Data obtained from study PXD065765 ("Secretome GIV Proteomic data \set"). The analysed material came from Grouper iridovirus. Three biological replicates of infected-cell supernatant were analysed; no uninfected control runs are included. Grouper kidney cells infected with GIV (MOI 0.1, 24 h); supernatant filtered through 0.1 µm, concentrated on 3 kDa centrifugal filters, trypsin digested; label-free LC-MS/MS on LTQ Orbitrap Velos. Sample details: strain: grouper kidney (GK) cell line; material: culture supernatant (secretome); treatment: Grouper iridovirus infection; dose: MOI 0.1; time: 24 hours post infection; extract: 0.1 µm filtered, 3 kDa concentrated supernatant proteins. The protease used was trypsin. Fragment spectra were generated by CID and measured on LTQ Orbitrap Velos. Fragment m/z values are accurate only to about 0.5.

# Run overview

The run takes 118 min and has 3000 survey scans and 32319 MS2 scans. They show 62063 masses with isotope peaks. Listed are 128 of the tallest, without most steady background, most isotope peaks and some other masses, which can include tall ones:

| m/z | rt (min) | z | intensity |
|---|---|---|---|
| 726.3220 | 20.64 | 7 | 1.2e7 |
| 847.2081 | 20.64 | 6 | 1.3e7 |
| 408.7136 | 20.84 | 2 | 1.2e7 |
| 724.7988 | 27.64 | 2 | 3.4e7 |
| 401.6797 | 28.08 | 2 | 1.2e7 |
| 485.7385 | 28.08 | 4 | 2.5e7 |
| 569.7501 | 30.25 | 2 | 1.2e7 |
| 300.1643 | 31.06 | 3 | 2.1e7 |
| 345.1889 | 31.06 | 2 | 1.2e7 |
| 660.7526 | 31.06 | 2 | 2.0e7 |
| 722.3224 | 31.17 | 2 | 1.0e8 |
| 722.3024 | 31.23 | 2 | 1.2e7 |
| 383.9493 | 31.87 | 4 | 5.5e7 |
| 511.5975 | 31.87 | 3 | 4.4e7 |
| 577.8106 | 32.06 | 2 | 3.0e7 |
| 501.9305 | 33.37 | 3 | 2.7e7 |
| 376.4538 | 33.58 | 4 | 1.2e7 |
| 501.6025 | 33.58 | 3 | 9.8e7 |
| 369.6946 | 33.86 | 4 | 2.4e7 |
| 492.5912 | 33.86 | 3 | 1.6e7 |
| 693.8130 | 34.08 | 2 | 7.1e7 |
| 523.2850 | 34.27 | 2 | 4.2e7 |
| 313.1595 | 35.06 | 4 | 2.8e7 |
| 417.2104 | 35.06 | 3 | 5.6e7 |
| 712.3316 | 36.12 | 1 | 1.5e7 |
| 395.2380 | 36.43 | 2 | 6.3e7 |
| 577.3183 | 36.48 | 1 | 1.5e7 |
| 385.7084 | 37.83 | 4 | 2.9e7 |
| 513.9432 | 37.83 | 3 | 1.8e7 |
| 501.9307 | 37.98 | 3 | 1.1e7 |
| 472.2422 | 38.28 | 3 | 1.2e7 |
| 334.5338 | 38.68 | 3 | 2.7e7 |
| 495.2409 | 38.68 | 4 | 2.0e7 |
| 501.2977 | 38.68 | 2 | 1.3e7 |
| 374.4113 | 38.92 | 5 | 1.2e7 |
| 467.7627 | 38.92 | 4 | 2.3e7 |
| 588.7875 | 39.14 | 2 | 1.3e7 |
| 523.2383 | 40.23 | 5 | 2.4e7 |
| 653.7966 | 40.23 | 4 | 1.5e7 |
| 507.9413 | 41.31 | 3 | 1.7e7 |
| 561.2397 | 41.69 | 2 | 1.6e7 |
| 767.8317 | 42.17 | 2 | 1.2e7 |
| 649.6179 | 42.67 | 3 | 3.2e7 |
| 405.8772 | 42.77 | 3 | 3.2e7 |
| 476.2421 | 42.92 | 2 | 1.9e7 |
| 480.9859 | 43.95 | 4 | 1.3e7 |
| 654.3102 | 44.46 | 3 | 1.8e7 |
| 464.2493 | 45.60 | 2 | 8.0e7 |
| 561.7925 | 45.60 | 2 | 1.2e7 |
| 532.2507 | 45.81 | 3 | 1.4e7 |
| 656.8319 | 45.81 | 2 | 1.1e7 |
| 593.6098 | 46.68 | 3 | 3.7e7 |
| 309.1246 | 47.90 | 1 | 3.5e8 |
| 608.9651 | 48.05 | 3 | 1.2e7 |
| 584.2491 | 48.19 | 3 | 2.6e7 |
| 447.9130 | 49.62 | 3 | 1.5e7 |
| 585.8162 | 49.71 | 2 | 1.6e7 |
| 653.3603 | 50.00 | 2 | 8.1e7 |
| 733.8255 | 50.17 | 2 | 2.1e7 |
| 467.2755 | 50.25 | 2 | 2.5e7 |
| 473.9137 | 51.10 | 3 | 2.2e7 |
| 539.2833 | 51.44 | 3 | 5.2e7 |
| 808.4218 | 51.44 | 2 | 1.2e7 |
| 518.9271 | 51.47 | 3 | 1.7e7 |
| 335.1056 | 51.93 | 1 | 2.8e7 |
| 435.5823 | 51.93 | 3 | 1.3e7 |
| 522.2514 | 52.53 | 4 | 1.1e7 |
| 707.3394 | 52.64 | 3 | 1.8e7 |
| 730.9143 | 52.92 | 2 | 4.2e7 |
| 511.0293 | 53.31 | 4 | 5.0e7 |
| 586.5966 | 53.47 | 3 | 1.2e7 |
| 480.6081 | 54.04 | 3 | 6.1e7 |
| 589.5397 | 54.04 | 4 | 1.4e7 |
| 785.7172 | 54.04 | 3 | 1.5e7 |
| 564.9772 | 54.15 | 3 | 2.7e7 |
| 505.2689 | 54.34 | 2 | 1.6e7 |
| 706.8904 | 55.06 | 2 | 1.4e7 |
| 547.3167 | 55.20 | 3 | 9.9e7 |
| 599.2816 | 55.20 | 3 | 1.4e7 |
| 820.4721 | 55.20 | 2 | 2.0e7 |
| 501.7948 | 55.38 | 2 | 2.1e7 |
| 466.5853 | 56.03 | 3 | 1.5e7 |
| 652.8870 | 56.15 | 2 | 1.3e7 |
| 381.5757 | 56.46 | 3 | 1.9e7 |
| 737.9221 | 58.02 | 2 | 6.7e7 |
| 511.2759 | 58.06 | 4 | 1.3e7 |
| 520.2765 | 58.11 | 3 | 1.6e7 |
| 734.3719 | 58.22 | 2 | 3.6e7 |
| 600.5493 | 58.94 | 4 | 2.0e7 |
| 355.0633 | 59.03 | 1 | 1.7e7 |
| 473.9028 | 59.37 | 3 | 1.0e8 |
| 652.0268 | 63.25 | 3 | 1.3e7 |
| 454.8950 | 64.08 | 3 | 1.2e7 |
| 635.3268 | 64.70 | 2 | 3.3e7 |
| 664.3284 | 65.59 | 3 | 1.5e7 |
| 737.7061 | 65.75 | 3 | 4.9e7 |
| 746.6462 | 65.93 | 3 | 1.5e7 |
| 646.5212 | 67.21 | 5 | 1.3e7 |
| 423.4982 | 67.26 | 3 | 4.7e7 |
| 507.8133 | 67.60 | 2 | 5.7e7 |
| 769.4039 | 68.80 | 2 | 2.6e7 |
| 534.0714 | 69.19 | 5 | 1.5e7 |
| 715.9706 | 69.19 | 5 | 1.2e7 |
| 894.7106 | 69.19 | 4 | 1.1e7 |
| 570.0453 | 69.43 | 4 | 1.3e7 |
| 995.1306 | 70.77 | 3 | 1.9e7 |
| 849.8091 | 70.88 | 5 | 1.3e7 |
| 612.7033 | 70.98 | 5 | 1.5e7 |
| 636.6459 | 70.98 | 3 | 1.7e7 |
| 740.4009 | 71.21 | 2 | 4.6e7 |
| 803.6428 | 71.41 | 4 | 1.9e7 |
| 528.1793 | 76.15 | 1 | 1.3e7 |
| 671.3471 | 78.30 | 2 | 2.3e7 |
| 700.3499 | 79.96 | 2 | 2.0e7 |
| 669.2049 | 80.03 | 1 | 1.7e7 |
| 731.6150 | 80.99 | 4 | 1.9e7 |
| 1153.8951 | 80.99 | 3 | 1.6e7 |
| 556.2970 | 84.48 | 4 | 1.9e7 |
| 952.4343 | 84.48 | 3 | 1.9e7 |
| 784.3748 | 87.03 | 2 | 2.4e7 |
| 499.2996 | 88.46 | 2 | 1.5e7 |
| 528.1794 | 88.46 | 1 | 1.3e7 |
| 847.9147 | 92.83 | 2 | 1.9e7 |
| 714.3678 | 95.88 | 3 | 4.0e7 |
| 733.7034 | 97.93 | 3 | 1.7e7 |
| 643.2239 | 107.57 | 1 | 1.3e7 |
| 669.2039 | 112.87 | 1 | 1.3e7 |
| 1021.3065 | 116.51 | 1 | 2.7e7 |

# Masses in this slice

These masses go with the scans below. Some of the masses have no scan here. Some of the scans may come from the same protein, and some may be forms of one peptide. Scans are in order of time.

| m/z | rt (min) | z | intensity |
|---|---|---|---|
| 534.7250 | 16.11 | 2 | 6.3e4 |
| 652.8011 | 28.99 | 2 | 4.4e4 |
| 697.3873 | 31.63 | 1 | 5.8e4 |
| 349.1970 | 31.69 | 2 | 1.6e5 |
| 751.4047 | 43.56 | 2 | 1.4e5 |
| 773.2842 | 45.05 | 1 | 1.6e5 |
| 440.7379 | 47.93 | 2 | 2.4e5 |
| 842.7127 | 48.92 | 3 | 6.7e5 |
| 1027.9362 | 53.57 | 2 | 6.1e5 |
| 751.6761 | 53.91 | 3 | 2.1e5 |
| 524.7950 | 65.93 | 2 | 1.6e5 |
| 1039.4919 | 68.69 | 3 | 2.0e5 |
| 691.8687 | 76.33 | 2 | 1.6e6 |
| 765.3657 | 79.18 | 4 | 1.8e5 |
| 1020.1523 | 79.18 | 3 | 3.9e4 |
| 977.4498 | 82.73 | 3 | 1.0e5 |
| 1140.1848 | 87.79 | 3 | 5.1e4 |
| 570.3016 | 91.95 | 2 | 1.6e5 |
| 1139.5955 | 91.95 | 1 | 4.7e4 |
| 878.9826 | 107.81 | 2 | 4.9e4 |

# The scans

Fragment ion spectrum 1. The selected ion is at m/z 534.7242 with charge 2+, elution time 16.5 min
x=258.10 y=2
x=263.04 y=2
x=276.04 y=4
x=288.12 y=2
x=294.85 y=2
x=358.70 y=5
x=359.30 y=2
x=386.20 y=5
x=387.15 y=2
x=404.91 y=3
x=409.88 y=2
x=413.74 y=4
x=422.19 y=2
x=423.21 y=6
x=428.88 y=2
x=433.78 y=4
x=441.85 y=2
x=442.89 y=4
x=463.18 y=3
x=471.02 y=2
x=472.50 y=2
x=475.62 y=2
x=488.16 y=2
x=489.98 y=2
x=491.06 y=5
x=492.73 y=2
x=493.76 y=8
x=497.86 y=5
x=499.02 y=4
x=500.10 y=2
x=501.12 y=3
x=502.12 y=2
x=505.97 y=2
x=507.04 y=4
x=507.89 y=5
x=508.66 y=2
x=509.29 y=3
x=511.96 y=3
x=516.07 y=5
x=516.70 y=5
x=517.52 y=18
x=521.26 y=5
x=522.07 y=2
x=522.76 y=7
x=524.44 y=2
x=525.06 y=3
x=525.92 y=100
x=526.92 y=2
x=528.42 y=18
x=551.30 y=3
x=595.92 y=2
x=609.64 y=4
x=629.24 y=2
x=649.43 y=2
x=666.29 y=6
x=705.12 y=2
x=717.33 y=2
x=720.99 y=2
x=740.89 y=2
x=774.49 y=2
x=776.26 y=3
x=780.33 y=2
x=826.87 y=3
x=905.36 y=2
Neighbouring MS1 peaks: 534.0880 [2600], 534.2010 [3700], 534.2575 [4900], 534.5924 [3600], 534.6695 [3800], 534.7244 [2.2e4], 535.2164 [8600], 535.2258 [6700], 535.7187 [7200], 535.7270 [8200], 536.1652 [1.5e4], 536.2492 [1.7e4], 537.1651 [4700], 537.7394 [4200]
Matches: unidentified

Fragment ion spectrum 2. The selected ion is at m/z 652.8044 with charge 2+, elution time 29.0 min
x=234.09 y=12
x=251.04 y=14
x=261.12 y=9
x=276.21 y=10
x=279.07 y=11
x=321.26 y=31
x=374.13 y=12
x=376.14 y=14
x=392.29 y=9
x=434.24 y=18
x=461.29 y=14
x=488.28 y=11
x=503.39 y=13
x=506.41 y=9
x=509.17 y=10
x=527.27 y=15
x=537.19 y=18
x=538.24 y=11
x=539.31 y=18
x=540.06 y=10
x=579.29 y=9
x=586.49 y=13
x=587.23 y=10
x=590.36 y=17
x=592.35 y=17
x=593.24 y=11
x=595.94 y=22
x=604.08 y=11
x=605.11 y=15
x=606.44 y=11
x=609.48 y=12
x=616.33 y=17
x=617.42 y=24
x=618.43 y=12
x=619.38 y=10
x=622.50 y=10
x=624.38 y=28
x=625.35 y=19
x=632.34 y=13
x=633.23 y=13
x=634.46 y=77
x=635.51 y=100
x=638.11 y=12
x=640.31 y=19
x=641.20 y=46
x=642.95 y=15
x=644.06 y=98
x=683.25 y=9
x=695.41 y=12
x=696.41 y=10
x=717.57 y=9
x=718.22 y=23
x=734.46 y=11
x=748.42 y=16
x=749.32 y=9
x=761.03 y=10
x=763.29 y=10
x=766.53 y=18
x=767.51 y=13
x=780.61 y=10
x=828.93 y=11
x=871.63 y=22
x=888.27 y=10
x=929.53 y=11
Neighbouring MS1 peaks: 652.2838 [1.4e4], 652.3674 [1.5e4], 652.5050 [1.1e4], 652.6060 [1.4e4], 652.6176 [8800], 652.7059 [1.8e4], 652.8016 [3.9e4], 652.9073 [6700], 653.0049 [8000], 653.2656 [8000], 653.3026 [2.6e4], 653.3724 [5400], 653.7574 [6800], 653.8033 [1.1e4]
Matches:
* C(+57.02)SQYAAYGKEK (99%)
From: Vitamin D-binding protein (GC, Q3MHN5, Bos taurus), a common contaminant
Peak identities:
* 276.21 = y(2)
* 376.14 = b(3)
* 461.29 = y(4)
* 539.31 = b(4)
* 592.35 = b(5)-H2O
* 624.38 = y(5)
* 644.06 = precursor-H2O(2+)
* 695.41 = y(6)
* 766.53 = y(7)
* 929.53 = y(8)

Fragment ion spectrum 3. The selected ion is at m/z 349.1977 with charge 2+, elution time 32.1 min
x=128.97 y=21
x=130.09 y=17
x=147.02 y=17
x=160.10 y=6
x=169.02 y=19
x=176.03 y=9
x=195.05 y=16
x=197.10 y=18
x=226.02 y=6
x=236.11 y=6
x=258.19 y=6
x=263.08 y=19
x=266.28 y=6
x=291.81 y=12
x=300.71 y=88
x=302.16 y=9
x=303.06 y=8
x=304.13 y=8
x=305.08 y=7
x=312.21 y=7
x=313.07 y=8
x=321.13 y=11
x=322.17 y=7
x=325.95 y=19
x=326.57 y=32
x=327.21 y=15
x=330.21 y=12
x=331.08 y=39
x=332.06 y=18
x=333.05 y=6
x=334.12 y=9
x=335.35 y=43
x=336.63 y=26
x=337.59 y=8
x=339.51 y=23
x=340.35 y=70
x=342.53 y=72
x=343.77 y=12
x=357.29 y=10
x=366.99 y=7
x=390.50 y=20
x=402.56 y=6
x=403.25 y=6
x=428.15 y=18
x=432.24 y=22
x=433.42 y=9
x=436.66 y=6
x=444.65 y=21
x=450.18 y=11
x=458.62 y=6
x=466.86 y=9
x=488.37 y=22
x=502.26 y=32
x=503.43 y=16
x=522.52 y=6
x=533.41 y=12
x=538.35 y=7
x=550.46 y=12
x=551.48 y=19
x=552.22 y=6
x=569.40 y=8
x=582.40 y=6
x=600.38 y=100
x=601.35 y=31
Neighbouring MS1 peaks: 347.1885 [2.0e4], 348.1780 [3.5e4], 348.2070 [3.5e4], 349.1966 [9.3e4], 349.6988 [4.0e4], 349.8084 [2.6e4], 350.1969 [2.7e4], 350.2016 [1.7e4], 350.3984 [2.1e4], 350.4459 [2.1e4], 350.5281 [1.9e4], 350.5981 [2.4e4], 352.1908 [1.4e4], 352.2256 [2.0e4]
Matches:
* PPAPSTK (99%)
From: Fibroblast growth factor 10 (GIV79, Q5GAD7)
Peak identities:
* 147.02 = y(1)
* 195.05 = b(2)
* 266.28 = b(3)
* 300.71 = y(6)(2+)
* 335.35 = y(3)
* 340.35 = precursor-H2O(2+)
* 432.24 = y(4)
* 433.42 = y(4) iso1
* 450.18 = b(5)
* 551.48 = b(6)
* 582.40 = y(6)-H2O
* 600.38 = y(6)
* 601.35 = y(6) iso1

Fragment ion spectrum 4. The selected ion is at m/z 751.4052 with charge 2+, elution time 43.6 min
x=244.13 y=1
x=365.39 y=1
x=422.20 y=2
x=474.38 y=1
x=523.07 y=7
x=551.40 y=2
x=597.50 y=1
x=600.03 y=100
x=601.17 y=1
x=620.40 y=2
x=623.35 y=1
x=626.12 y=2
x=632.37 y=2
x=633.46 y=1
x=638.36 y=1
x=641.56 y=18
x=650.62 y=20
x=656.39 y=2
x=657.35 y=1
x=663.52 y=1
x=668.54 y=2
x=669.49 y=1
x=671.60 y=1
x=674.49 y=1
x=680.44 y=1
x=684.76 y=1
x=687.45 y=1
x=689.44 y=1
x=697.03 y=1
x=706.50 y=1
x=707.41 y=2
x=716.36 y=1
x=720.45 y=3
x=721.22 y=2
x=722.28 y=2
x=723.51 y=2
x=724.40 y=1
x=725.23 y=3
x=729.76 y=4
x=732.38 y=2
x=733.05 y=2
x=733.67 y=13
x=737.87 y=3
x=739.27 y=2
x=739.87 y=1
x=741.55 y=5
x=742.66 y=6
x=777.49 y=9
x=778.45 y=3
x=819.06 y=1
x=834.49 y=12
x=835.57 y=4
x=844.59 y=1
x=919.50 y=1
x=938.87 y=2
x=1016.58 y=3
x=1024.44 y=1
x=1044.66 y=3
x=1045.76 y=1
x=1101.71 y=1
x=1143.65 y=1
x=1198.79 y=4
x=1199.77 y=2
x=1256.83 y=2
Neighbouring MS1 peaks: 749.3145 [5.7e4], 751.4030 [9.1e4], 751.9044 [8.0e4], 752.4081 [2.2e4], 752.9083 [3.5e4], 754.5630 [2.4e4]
Matches:
* TTTPGPIGPPGPQGPK (99%)
From: Collagen-like protein (GIV63, Q5GAF3)
Peak identities:
* 523.07 = y(11)(2+)
* 551.40 = y(12)(2+)
* 600.03 = y(13)(2+)
* 641.56 = y(14)-H2O(2+)
* 650.62 = y(14)(2+)
* 707.41 = b(8)-H2O
* 742.66 = precursor-H2O(2+)
* 777.49 = y(8)
* 778.45 = y(8) iso1
* 834.49 = y(9)
* 835.57 = y(9) iso1
* 1044.66 = y(11)
* 1045.76 = y(11) iso1
* 1198.79 = y(13)
* 1199.77 = y(13) iso1

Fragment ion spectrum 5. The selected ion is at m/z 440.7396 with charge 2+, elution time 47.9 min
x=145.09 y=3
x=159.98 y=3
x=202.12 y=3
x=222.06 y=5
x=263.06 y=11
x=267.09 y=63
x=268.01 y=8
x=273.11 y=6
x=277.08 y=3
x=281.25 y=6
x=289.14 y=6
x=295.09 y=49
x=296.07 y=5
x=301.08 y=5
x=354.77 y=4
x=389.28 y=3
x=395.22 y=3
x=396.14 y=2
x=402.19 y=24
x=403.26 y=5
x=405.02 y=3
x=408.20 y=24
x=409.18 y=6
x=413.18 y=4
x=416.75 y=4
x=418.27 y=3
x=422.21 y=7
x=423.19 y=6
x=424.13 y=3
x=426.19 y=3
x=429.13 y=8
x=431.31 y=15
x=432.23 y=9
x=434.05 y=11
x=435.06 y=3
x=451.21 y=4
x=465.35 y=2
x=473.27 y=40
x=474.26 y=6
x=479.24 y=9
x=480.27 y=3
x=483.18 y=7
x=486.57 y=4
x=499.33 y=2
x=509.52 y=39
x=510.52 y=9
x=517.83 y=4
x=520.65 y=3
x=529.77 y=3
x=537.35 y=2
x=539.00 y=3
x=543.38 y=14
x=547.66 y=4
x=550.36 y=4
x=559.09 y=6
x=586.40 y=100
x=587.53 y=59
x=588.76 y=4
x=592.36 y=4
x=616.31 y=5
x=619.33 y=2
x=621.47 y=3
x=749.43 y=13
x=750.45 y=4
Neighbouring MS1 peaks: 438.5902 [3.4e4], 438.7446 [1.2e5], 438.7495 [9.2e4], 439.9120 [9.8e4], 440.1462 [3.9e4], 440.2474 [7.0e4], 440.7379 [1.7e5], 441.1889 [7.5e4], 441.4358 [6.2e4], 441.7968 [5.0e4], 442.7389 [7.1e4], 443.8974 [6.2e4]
Matches:
* MYLAINR (98%)
From: Fibroblast growth factor 10 (GIV79, Q5GAD7)
Peak identities:
* 267.09 = a(2)
* 277.08 = b(2)-H2O
* 289.14 = y(2)
* 295.09 = b(2)
* 402.19 = y(3)
* 403.26 = y(3) iso1
* 408.20 = b(3)
* 409.18 = b(3) iso1
* 473.27 = y(4)
* 474.26 = y(4) iso1
* 479.24 = b(4)
* 480.27 = b(4) iso1
* 586.40 = y(5)
* 592.36 = b(5)
* 749.43 = y(6)
* 750.45 = y(6) iso1

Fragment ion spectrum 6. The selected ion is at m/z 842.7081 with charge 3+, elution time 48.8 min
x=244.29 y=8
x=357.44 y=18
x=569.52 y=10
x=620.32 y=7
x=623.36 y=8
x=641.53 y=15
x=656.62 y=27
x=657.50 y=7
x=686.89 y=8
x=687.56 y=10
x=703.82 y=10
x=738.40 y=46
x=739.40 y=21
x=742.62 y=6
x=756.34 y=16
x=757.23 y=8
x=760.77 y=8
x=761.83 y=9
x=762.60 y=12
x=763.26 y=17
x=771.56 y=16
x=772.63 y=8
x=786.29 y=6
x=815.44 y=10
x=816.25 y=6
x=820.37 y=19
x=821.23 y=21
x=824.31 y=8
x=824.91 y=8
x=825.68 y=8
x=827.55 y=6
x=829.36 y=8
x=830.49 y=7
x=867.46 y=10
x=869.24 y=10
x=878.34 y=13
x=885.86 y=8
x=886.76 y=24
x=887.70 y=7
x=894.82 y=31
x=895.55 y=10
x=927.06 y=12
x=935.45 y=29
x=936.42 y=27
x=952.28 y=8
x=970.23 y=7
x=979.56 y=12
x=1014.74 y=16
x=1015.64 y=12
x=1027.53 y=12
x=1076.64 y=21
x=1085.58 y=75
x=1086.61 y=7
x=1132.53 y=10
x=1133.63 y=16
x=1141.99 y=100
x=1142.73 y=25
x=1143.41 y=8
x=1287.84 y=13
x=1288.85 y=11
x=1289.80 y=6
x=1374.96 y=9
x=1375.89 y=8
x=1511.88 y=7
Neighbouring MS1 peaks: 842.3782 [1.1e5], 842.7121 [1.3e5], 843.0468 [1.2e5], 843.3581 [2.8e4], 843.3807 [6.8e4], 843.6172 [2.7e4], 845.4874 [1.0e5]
Matches: no confident match

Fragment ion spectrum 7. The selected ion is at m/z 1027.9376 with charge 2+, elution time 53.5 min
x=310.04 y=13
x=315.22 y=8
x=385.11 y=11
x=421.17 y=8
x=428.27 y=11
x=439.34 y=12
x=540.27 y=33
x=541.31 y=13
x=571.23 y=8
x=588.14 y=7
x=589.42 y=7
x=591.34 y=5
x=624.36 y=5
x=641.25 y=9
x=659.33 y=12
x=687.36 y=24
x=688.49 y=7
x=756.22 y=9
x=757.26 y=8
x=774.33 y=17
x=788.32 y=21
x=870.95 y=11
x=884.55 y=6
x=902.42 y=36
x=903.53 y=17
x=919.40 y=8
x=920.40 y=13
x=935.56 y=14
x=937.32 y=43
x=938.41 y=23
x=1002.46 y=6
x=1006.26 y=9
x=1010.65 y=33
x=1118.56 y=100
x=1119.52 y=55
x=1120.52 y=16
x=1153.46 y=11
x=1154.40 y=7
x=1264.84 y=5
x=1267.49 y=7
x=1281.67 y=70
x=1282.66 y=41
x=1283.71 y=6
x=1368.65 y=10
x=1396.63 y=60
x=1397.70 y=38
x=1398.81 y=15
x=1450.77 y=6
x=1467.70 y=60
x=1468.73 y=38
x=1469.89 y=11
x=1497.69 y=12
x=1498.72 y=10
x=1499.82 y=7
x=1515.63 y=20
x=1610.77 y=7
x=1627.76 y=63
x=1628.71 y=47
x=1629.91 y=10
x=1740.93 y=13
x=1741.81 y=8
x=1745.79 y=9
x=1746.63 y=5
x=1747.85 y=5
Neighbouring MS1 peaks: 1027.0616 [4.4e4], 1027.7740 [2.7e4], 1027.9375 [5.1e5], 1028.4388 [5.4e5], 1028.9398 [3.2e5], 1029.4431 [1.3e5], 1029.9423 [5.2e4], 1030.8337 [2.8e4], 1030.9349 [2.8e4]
Matches:
* GQELC(+57.02)ADYSENTFTEYK (99%)
From: Vitamin D-binding protein (GC, Q3MHN5, Bos taurus), a common contaminant
Peak identities:
* 310.04 = y(2)
* 315.22 = b(3)
* 421.17 = y(3)-H2O
* 428.27 = b(4)
* 439.34 = y(3)
* 540.27 = y(4)
* 541.31 = y(4) iso1
* 571.23 = b(5)-NH3
* 588.14 = b(5)
* 641.25 = b(6)-H2O
* 659.33 = b(6)
* 687.36 = y(5)
* 688.49 = y(5) iso1
* 756.22 = b(7)-H2O
* 774.33 = b(7)
* 788.32 = y(6)
* 870.95 = y(14)(2+)
* 884.55 = y(7)-H2O
* 902.42 = y(7)
* 903.53 = y(7) iso1
* 919.40 = b(8)-H2O
* 920.40 = b(8)-NH3
* 935.56 = y(15)(2+)
* 937.32 = b(8)
* 938.41 = b(8) iso1
* 1118.56 = y(9)
* 1119.52 = y(9) iso1
* 1153.46 = b(10)
* 1154.40 = b(10) iso1
* 1267.49 = b(11)
* 1281.67 = y(10)
* 1282.66 = y(10) iso1
* 1368.65 = b(12)
* 1396.63 = y(11)
* 1397.70 = y(11) iso1
* 1450.77 = y(12)-NH3
* 1467.70 = y(12)
* 1468.73 = y(12) iso1
* 1497.69 = b(13)-H2O
* 1498.72 = b(13)-H2O iso1
* 1515.63 = b(13)
* 1610.77 = y(13)-NH3
* 1627.76 = y(13)
* 1628.71 = y(13) iso1
* 1740.93 = y(14)
* 1741.81 = y(14) iso1
* 1745.79 = b(15)
* 1746.63 = b(15) iso1

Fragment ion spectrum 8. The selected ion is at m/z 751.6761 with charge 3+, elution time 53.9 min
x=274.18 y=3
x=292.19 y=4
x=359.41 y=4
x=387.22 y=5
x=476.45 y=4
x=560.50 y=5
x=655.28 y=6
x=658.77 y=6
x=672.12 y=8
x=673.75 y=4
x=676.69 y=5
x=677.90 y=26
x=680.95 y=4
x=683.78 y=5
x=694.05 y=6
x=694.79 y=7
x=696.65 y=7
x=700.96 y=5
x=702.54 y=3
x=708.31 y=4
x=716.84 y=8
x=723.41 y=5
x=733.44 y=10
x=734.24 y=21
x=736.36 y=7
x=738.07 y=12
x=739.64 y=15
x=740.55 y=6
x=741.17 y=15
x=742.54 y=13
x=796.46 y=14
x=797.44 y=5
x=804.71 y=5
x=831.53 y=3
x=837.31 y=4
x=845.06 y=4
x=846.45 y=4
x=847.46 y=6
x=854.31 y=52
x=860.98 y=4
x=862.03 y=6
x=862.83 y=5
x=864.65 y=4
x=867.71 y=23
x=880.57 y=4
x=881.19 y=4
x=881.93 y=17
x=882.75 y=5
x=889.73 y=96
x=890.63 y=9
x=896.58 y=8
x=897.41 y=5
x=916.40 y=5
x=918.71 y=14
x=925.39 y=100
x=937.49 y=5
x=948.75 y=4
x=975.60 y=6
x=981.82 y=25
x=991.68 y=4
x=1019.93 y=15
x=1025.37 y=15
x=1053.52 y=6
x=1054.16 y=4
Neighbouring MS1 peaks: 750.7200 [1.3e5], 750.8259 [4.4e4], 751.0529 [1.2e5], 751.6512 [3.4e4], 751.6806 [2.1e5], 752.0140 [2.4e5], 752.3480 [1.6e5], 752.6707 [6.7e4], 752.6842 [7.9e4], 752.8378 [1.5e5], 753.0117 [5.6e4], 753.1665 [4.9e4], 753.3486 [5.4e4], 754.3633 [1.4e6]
Matches:
* FGSLAADC(+57.02)EFTEHIDQKER (99%)
From: Fibroblast growth factor 10 (GIV79, Q5GAD7)
Peak identities:
* 292.19 = b(3)
* 387.22 = b(4)-H2O
* 733.44 = b(13)(2+)
* 796.46 = y(12)(2+)
* 847.46 = b(15)(2+)
* 854.31 = y(13)(2+)
* 889.73 = y(14)(2+)
* 925.39 = y(7)
* 975.60 = b(17)(2+)
* 981.82 = y(16)(2+)
* 1025.37 = y(17)(2+)
* 1053.52 = y(18)(2+)

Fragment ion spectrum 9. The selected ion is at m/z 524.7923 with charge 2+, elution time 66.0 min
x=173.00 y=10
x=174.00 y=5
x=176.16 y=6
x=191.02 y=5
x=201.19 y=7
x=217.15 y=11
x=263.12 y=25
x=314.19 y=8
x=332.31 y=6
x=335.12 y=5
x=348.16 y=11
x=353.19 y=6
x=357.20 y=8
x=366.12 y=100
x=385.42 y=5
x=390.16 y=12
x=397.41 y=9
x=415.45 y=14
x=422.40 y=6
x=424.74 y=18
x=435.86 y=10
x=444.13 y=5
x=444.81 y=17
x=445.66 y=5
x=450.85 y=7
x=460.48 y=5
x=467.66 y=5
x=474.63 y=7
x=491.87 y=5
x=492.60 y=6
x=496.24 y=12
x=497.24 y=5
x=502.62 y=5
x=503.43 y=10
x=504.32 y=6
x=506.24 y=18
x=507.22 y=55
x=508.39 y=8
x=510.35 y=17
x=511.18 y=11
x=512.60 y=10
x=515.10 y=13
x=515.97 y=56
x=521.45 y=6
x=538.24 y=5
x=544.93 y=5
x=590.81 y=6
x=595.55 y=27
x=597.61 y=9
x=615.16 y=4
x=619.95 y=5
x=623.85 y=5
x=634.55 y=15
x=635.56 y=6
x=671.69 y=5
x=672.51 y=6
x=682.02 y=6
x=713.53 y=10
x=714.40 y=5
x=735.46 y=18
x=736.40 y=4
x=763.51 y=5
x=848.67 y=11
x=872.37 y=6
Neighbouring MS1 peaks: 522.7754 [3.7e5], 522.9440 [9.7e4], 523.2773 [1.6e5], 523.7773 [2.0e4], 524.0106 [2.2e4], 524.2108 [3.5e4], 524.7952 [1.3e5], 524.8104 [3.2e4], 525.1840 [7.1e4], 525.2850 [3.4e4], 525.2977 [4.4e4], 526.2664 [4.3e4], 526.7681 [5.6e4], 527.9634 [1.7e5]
Matches:
* SLLTIMTNR (99%)
From: Vitamin D-binding protein (GC, Q3MHN5, Bos taurus), a common contaminant
Peak identities:
* 201.19 = b(2)
* 390.16 = y(3)
* 397.41 = b(4)-H2O
* 415.45 = b(4)
* 503.43 = y(4)-H2O
* 510.35 = b(5)-H2O
* 515.97 = precursor-H2O(2+)
* 521.45 = y(4)
* 634.55 = y(5)
* 635.56 = y(5) iso1
* 735.46 = y(6)
* 736.40 = y(6) iso1
* 848.67 = y(7)

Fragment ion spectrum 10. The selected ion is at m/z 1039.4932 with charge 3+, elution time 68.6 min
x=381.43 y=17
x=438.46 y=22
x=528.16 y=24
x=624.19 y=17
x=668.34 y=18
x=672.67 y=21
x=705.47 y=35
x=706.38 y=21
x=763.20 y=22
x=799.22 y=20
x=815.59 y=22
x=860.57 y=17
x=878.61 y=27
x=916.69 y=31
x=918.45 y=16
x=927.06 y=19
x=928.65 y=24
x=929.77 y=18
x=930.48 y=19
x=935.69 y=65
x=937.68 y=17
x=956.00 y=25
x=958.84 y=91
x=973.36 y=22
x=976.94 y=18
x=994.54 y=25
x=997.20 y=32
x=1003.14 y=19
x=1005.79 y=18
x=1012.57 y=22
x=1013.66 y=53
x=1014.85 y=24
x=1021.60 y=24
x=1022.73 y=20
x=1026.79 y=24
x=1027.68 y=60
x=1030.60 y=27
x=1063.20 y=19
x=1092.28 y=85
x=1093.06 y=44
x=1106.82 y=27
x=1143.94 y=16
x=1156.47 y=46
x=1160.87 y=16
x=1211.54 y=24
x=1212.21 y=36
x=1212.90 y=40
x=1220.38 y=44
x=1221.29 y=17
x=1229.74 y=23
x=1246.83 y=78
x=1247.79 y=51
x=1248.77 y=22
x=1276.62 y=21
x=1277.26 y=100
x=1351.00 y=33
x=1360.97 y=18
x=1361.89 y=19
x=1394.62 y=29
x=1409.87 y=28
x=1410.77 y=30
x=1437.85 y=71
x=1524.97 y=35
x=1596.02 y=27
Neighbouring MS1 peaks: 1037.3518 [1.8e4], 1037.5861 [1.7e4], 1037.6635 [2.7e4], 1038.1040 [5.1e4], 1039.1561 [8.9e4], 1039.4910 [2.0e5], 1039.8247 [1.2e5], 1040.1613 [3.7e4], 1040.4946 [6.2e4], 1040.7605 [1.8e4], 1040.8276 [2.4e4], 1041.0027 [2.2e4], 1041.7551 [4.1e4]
Matches:
* ELSSFIQKGQELC(+57.02)ADYSENTFTEYKK picked at isotope +1 (25%)
* ELSSFIQKGQ(+0.98)ELC(+57.02)ADYSENTFTEYKK (20%)
* ELSSFIQKGQELC(+57.02)ADYSEN(+0.98)TFTEYKK (10%)
* ELSSFIQ(+0.98)KGQELC(+57.02)ADYSENTFTEYKK (10%)
From: Vitamin D-binding protein (GC, Q3MHN5, Bos taurus), a common contaminant, if the peptide is right
Peak identities under the best match:
* 438.46 = y(3)
* 705.47 = y(11)(2+)
* 763.20 = y(12)(2+)
* 815.59 = y(6)
* 878.61 = y(14)(2+)
* 916.69 = y(7)
* 958.84 = y(24)(3+)
* 1013.66 = y(8)-NH3
* 1014.85 = y(8)-NH3 iso1
* 1030.60 = y(8)
* 1092.28 = y(18)(2+)
* 1156.47 = y(19)(2+)
* 1220.38 = y(20)(2+)
* 1229.74 = y(10)-NH3 or b(11)-H2O
* 1246.83 = y(10)
* 1360.97 = b(12)
* 1361.89 = b(12) iso1
* 1409.87 = y(11)
* 1410.77 = y(11) iso1
* 1524.97 = y(12)
* 1596.02 = y(13)

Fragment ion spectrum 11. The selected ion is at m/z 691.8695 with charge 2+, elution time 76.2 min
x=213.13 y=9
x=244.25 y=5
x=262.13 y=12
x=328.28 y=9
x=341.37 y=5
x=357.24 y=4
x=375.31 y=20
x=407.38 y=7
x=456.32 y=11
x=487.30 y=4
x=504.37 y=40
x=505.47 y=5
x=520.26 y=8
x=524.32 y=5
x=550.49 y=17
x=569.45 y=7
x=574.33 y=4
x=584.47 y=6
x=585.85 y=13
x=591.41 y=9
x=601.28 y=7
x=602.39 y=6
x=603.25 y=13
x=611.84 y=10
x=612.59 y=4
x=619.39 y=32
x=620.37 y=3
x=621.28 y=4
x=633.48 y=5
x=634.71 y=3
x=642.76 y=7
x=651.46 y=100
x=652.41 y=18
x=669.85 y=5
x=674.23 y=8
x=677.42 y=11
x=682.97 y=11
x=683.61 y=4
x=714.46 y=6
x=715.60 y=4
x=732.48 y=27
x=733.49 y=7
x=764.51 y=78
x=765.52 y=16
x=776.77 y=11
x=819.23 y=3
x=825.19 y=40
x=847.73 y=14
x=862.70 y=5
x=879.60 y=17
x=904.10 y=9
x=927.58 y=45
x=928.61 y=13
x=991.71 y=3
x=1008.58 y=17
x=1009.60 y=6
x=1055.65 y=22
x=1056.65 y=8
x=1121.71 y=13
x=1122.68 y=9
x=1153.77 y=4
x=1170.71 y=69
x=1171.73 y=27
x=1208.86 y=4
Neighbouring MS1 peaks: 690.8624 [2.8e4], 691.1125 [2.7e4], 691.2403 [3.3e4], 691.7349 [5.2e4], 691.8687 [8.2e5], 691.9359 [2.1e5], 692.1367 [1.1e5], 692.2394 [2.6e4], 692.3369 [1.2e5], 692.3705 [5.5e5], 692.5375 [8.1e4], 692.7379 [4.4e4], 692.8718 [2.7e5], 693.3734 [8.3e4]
Matches:
* VLDQYIFELSR (99%)
From: Vitamin D-binding protein (GC, Q3MHN5, Bos taurus), a common contaminant
Peak identities:
* 213.13 = b(2)
* 244.25 = y(2)-H2O
* 262.13 = y(2)
* 328.28 = b(3)
* 357.24 = y(3)-H2O
* 375.31 = y(3)
* 456.32 = b(4)
* 487.30 = y(4)-NH3
* 504.37 = y(4)
* 505.47 = y(4) iso1
* 585.85 = y(9)(2+)
* 591.41 = a(5)
* 601.28 = b(5)-H2O
* 619.39 = b(5)
* 620.37 = b(5) iso1
* 651.46 = y(5)
* 652.41 = y(5) iso1
* 682.97 = precursor-H2O(2+)
* 714.46 = b(6)-H2O
* 732.48 = b(6)
* 733.49 = b(6) iso1
* 764.51 = y(6)
* 765.52 = y(6) iso1
* 879.60 = b(7)
* 927.58 = y(7)
* 928.61 = y(7) iso1
* 991.71 = b(8)-NH3
* 1008.58 = b(8)
* 1009.60 = b(8) iso1
* 1055.65 = y(8)
* 1056.65 = y(8) iso1
* 1121.71 = b(9)
* 1122.68 = b(9) iso1
* 1170.71 = y(9)
* 1171.73 = y(9) iso1

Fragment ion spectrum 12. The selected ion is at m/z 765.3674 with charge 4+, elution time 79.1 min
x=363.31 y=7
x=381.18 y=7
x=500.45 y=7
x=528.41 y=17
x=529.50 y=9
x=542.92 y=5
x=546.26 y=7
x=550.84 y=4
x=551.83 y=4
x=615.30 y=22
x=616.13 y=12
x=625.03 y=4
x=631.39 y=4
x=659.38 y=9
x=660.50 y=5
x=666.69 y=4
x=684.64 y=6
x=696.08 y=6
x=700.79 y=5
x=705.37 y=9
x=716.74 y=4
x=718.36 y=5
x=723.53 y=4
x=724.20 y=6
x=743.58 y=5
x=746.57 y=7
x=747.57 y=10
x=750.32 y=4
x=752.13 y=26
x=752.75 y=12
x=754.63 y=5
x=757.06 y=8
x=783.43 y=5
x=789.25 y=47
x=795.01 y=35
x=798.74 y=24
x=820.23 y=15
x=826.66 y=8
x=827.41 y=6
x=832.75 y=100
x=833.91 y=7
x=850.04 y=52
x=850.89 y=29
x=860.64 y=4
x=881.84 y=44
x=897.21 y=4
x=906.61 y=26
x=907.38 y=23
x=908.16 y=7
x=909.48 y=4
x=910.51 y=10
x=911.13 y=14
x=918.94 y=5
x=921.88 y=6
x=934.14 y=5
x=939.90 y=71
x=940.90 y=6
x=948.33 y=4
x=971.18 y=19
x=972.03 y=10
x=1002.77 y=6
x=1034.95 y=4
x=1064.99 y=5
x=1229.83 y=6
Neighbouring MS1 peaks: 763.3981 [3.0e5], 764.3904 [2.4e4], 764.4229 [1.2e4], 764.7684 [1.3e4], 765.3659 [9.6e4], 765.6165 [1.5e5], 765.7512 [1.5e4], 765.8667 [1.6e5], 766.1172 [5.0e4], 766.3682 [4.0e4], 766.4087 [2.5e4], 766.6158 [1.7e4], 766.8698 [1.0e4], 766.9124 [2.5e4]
Matches:
* ELSSFIQKGQELCADYSENTFTEYKK (90%)
From: Vitamin D-binding protein (GC, Q3MHN5, Bos taurus), a common contaminant
Peak identities:
* 546.26 = b(5)-H2O
* 659.38 = b(6)-H2O
* 660.50 = b(6)-H2O iso1
* 705.37 = y(11)(2+)
* 752.13 = y(19)(3+)
* 795.01 = y(20)(3+)
* 798.74 = y(13)(2+)
* 832.75 = y(21)(3+)
* 850.04 = y(14)(2+)
* 881.84 = y(22)(3+)
* 906.61 = y(15)(2+)
* 910.51 = y(23)(3+)
* 939.90 = y(24)(3+)
* 971.18 = y(16)(2+)
* 1034.95 = y(17)(2+)

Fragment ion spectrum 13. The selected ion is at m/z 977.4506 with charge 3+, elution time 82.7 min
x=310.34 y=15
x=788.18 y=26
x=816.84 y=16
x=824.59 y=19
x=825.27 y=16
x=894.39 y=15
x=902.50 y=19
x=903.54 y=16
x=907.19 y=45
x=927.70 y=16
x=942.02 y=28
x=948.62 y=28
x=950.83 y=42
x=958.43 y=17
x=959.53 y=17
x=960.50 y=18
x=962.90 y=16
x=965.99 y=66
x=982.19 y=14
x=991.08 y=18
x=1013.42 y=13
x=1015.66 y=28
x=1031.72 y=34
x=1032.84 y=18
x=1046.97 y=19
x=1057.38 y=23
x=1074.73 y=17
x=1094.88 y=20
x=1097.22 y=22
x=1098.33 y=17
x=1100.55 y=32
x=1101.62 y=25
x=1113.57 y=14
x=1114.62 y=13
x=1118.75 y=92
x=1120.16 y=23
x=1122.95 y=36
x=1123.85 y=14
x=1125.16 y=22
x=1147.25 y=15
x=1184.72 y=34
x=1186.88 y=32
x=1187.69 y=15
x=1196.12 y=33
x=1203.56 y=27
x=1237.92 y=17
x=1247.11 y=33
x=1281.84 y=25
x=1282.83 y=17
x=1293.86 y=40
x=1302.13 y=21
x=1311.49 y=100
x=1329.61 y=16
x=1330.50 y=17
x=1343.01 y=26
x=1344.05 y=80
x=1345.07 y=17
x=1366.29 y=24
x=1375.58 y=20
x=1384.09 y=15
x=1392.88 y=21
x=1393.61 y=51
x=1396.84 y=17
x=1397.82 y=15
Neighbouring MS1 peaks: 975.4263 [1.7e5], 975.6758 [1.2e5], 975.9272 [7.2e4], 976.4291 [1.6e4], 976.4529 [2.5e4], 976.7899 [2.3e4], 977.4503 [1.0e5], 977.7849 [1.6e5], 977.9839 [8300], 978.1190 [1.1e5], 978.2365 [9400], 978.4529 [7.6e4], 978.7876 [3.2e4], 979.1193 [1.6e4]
Relative to scan 7, the neutral mass is about 875.47 Da heavier. Shared peaks include that scan's y(2), y(7), y(10) and y(11).
Matches:
* ELSSFIQKGQELCADYSENTFTEYK (99%)
From: Vitamin D-binding protein (GC, Q3MHN5, Bos taurus), a common contaminant
Peak identities:
* 310.34 = y(2)
* 816.84 = b(15)-H2O(2+)
* 902.50 = y(7)
* 907.19 = y(15)(2+) or b(16)(2+)
* 950.83 = b(17)(2+)
* 1031.72 = y(8)
* 1032.84 = y(8) iso1
* 1118.75 = y(9) or b(10)
* 1122.95 = b(20)(2+)
* 1196.12 = b(21)(2+)
* 1237.92 = b(22)-H2O(2+)
* 1281.84 = y(10)
* 1282.83 = y(10) iso1
* 1311.49 = b(23)(2+)
* 1396.84 = y(11)
* 1397.82 = y(11) iso1

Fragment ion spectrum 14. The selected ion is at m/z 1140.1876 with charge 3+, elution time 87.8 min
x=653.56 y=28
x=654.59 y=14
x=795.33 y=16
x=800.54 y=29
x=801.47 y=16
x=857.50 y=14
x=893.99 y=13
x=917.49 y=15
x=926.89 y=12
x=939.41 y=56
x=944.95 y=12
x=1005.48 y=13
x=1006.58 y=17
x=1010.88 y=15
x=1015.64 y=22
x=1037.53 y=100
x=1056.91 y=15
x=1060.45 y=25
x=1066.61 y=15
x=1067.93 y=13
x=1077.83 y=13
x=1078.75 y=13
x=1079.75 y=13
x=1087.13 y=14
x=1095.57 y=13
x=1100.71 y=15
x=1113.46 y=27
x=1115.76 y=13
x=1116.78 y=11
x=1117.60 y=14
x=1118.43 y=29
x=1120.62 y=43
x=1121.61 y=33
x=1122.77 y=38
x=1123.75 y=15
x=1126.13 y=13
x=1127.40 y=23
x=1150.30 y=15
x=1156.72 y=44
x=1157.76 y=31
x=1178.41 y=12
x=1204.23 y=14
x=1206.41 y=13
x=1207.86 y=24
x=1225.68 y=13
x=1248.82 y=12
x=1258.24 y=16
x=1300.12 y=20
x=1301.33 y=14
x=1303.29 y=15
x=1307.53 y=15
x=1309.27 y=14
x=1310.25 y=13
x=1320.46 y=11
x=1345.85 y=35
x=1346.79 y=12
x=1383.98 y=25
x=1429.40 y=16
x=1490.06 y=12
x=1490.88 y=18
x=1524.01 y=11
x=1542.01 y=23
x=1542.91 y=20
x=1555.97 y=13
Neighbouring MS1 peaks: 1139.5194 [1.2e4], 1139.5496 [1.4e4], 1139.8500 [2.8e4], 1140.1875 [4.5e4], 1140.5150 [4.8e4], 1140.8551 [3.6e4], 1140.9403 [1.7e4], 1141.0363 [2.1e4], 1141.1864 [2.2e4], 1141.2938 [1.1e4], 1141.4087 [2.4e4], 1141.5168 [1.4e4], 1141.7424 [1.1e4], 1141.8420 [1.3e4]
Matches: unassigned

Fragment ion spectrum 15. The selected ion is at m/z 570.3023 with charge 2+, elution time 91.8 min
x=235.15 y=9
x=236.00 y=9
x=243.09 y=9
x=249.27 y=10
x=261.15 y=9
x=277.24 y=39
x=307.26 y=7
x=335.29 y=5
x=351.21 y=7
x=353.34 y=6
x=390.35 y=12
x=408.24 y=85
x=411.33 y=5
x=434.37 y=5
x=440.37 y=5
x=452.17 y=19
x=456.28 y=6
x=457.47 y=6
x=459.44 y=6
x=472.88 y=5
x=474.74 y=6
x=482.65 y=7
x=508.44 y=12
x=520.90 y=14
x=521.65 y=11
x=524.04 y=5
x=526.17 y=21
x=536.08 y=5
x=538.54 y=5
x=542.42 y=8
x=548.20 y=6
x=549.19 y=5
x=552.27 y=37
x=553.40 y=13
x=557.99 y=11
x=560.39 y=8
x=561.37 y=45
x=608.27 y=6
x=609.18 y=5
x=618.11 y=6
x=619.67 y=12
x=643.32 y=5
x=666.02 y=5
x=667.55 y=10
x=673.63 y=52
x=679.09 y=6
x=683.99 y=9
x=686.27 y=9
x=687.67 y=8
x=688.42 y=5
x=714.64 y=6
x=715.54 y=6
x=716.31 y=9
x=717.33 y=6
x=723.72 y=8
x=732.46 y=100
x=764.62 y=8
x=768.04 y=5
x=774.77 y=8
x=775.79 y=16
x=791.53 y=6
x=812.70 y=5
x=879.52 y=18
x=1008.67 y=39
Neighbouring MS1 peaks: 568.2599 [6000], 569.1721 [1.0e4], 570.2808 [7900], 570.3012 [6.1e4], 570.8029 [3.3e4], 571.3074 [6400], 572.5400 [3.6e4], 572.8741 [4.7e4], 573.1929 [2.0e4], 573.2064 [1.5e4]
Relative to scan 11, the neutral mass is about 243.13 Da lighter. Shared peaks include that scan's b(4), b(6), b(7) and b(8). Moved by the same mass: that scan's y(4) to 261.15 (y(2) here), y(5) to 408.24 (y(3) here).
Matches:
* VLDQYIFEL (99%)
From: Vitamin D-binding protein (GC, Q3MHN5, Bos taurus), a common contaminant
Peak identities:
* 243.09 = y(2)-H2O
* 261.15 = y(2)
* 390.35 = y(3)-H2O
* 408.24 = y(3)
* 456.28 = b(4)
* 561.37 = precursor-H2O(2+)
* 732.46 = b(6)
* 879.52 = b(7)
* 1008.67 = b(8)

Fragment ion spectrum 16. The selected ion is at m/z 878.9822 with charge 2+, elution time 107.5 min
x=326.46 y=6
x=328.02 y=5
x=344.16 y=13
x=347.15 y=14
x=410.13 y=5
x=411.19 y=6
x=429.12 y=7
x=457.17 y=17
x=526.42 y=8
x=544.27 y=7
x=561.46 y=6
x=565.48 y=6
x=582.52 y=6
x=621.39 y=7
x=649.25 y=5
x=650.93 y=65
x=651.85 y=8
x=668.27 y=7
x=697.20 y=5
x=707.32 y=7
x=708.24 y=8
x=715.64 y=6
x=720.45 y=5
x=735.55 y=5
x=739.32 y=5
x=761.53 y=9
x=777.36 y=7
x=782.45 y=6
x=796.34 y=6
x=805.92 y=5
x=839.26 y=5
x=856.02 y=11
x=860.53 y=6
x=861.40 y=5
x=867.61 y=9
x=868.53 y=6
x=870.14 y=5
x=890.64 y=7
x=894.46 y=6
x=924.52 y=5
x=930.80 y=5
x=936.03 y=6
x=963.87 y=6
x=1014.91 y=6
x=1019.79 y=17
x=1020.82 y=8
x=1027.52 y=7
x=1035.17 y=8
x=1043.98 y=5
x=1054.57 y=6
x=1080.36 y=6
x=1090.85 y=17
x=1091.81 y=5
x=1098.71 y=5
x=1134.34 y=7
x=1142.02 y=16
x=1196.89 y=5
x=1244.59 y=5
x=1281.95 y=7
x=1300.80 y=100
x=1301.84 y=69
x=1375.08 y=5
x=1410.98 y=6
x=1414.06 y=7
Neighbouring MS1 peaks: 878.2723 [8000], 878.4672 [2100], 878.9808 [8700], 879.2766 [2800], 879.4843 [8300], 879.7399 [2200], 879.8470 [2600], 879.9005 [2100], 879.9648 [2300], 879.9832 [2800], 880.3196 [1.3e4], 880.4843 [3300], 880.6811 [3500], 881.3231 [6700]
Matches:
* EDVLPLAEDITTILSK (90%)
From: Vitamin D-binding protein (GC, Q3MHN5, Bos taurus), a common contaminant
Peak identities:
* 344.16 = b(3)
* 347.15 = y(3)
* 457.17 = b(4)
* 526.42 = a(5)
* 561.46 = y(5)
* 650.93 = y(12)(2+)
* 720.45 = b(7)-H2O
* 867.61 = b(8)
* 868.53 = b(8) iso1
* 870.14 = precursor-H2O(2+)
* 890.64 = y(8)
* 1019.79 = y(9)
* 1020.82 = y(9) iso1
* 1090.85 = y(10)
* 1091.81 = y(10) iso1
* 1196.89 = b(11)
* 1300.80 = y(12)
* 1301.84 = y(12) iso1
* 1410.98 = b(13)
* 1414.06 = y(13)

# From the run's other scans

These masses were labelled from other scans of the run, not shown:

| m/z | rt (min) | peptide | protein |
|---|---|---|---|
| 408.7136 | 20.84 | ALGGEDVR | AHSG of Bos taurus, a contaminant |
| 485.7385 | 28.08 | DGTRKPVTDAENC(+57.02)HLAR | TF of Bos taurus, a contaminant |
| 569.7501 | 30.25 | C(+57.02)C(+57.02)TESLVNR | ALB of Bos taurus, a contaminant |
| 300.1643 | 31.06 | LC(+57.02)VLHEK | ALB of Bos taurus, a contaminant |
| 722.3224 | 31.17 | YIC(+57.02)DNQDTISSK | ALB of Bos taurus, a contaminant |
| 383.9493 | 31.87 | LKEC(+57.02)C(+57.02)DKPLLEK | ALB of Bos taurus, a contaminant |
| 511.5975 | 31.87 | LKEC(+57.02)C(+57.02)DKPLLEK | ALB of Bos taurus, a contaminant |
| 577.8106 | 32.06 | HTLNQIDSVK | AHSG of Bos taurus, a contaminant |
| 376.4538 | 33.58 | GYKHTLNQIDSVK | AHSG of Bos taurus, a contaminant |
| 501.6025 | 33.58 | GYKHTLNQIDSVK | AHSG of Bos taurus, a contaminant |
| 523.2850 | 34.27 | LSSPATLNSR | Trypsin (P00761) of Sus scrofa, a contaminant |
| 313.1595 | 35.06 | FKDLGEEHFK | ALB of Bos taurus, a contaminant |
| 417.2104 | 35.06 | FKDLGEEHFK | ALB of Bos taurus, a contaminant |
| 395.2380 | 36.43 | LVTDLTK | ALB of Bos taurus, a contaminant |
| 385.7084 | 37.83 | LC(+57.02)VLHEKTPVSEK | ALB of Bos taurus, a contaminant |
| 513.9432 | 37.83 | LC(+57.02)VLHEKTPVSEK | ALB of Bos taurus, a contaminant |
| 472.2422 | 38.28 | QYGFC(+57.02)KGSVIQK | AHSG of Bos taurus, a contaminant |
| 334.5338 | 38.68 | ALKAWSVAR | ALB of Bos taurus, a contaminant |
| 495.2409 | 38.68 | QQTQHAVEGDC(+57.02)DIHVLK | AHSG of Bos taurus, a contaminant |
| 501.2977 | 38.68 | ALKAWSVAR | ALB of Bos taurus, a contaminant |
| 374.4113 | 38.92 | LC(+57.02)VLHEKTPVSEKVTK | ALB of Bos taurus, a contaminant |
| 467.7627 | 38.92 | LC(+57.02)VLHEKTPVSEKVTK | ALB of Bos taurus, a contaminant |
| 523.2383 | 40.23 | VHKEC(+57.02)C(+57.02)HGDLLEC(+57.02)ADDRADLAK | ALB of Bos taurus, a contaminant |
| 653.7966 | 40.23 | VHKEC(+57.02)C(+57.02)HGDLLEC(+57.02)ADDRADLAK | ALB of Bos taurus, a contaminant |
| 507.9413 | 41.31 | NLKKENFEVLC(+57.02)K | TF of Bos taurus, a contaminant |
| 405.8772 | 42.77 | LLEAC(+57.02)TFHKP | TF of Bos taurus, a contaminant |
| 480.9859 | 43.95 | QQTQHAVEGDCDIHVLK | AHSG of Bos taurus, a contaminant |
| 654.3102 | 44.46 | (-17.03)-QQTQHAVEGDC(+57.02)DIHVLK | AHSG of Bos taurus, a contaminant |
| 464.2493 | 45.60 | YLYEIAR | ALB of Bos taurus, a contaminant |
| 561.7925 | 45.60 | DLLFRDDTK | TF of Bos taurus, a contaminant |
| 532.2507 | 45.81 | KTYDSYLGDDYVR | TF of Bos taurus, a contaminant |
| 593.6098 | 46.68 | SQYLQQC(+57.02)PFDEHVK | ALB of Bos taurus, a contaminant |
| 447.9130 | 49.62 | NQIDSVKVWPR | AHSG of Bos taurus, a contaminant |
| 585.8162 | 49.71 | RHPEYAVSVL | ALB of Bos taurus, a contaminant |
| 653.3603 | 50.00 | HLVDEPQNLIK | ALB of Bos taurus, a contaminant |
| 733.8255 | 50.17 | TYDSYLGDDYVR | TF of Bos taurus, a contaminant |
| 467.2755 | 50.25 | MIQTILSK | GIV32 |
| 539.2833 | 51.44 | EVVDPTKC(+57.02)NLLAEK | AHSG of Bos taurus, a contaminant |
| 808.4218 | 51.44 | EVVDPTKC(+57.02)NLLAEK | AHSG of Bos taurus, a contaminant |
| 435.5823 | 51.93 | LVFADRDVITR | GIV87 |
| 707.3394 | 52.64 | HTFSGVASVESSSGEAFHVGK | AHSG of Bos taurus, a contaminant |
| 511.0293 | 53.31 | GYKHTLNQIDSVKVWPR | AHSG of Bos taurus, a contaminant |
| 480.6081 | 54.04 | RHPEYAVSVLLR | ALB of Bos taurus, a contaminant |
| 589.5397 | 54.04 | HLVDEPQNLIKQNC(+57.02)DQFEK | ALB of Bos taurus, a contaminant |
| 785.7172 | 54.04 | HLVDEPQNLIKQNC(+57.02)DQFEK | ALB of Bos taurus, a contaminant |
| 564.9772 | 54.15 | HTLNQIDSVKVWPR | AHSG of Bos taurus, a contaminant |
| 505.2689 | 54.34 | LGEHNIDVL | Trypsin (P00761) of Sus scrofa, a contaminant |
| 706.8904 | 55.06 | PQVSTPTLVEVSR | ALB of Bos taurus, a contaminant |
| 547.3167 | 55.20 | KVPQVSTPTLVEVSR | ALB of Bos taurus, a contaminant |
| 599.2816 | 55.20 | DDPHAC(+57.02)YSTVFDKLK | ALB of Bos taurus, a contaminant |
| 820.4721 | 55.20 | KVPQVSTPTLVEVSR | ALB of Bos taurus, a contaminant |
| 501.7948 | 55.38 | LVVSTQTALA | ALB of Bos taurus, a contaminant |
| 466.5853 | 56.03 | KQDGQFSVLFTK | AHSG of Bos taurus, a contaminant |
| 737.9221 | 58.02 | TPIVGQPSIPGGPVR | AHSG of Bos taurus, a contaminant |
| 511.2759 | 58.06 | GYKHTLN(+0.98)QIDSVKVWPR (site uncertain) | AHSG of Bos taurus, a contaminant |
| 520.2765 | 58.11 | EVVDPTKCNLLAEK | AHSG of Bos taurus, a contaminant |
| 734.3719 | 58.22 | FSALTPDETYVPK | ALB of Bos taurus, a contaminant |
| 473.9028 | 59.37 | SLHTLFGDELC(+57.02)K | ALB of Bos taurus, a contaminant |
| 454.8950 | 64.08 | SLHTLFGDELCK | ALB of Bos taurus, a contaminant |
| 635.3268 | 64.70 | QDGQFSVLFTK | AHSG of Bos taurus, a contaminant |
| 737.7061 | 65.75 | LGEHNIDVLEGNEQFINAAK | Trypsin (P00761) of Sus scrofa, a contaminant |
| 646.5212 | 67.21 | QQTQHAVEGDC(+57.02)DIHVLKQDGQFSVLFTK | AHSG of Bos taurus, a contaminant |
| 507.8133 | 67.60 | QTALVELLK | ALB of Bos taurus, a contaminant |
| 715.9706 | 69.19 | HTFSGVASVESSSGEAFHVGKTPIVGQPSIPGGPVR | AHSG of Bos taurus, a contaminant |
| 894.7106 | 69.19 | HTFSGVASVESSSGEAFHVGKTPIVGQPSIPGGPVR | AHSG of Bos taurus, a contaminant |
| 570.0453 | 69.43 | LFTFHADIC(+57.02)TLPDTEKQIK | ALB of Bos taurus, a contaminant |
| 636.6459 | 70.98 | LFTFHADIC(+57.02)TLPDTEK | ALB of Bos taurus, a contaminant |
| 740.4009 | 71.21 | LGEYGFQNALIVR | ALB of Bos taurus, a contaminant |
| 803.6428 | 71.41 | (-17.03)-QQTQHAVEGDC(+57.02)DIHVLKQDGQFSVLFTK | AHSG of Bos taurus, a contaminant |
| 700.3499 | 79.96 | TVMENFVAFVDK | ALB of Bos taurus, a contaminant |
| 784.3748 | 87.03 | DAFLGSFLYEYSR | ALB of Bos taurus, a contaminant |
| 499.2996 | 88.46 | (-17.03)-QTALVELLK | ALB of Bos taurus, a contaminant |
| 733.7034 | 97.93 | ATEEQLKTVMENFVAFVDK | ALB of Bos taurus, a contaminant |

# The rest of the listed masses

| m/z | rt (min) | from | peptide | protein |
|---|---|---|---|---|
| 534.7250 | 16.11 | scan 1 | no label | - |
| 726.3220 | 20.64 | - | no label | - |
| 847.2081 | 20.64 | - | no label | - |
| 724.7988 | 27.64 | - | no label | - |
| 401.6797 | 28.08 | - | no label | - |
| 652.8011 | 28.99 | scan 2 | C(+57.02)SQYAAYGKEK | GC of Bos taurus, a contaminant |
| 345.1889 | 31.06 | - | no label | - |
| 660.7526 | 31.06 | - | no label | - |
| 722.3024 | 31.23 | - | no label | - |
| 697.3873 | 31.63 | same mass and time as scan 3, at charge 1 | PPAPSTK | GIV79 |
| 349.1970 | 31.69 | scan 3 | PPAPSTK | GIV79 |
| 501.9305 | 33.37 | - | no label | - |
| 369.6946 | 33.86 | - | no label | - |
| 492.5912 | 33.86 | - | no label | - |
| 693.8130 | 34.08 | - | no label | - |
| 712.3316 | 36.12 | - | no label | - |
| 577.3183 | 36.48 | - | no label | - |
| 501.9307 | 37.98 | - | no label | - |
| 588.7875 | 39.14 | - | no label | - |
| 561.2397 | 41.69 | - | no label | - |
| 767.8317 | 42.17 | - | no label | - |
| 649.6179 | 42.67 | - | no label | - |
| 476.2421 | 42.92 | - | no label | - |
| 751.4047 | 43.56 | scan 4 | TTTPGPIGPPGPQGPK | GIV63 |
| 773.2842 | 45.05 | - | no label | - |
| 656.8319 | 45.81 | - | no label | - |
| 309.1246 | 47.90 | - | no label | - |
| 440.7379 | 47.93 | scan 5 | MYLAINR | GIV79 |
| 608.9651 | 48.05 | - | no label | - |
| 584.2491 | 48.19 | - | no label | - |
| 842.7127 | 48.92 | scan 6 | no label | - |
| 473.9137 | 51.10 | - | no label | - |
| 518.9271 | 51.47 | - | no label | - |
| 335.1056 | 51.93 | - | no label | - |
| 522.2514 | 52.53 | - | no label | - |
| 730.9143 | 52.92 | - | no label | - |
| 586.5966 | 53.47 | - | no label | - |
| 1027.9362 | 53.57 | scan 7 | GQELC(+57.02)ADYSENTFTEYK | GC of Bos taurus, a contaminant |
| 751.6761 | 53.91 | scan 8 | FGSLAADC(+57.02)EFTEHIDQKER | GIV79 |
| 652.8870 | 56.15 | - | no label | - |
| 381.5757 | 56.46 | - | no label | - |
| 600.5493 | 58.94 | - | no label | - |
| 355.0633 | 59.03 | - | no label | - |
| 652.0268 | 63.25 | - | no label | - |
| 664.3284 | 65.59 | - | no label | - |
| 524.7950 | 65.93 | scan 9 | SLLTIMTNR | GC of Bos taurus, a contaminant |
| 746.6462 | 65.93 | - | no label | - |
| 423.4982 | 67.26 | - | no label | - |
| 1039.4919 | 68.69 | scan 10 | ELSSFIQKGQELC(+57.02)ADYSENTFTEYKK picked at isotope +1 (only a guess) | GC of Bos taurus, a contaminant, if the peptide is right |
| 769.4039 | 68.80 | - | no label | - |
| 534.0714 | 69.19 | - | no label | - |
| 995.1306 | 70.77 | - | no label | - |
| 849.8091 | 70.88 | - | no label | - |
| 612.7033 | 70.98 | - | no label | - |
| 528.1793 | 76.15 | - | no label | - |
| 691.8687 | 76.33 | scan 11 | VLDQYIFELSR | GC of Bos taurus, a contaminant |
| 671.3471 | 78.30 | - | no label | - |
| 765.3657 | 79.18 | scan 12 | ELSSFIQKGQELCADYSENTFTEYKK | GC of Bos taurus, a contaminant |
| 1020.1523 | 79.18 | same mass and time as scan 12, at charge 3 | ELSSFIQKGQELCADYSENTFTEYKK | GC of Bos taurus, a contaminant |
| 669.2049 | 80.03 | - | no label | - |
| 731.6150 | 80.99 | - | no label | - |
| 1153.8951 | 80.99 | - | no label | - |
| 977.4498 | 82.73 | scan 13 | ELSSFIQKGQELCADYSENTFTEYK | GC of Bos taurus, a contaminant |
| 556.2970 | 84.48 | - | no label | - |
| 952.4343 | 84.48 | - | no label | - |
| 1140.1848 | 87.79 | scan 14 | no label | - |
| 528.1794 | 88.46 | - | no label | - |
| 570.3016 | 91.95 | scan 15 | VLDQYIFEL | GC of Bos taurus, a contaminant |
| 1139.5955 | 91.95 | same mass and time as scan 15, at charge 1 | VLDQYIFEL | GC of Bos taurus, a contaminant |
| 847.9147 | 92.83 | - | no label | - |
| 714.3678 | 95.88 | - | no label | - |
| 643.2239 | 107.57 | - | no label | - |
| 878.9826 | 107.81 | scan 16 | EDVLPLAEDITTILSK | GC of Bos taurus, a contaminant |
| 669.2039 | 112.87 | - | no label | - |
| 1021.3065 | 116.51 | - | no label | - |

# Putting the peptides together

- Scans 2, 7, 9, 11, 12, 13, 15 and 16: 8 peptides of Vitamin D-binding protein (GC, Q3MHN5, Bos taurus), a common contaminant. These scans cover residues 210-218, 220-230, 249-264, 341-351 and 394-419 of its 474 residues. Scan 10 may belong here too.
- Scans 3, 5 and 8: 3 peptides of Fibroblast growth factor 10 (GIV79, Q5GAD7). These scans cover residues 80-98, 116-122 and 134-140 of its 165 residues.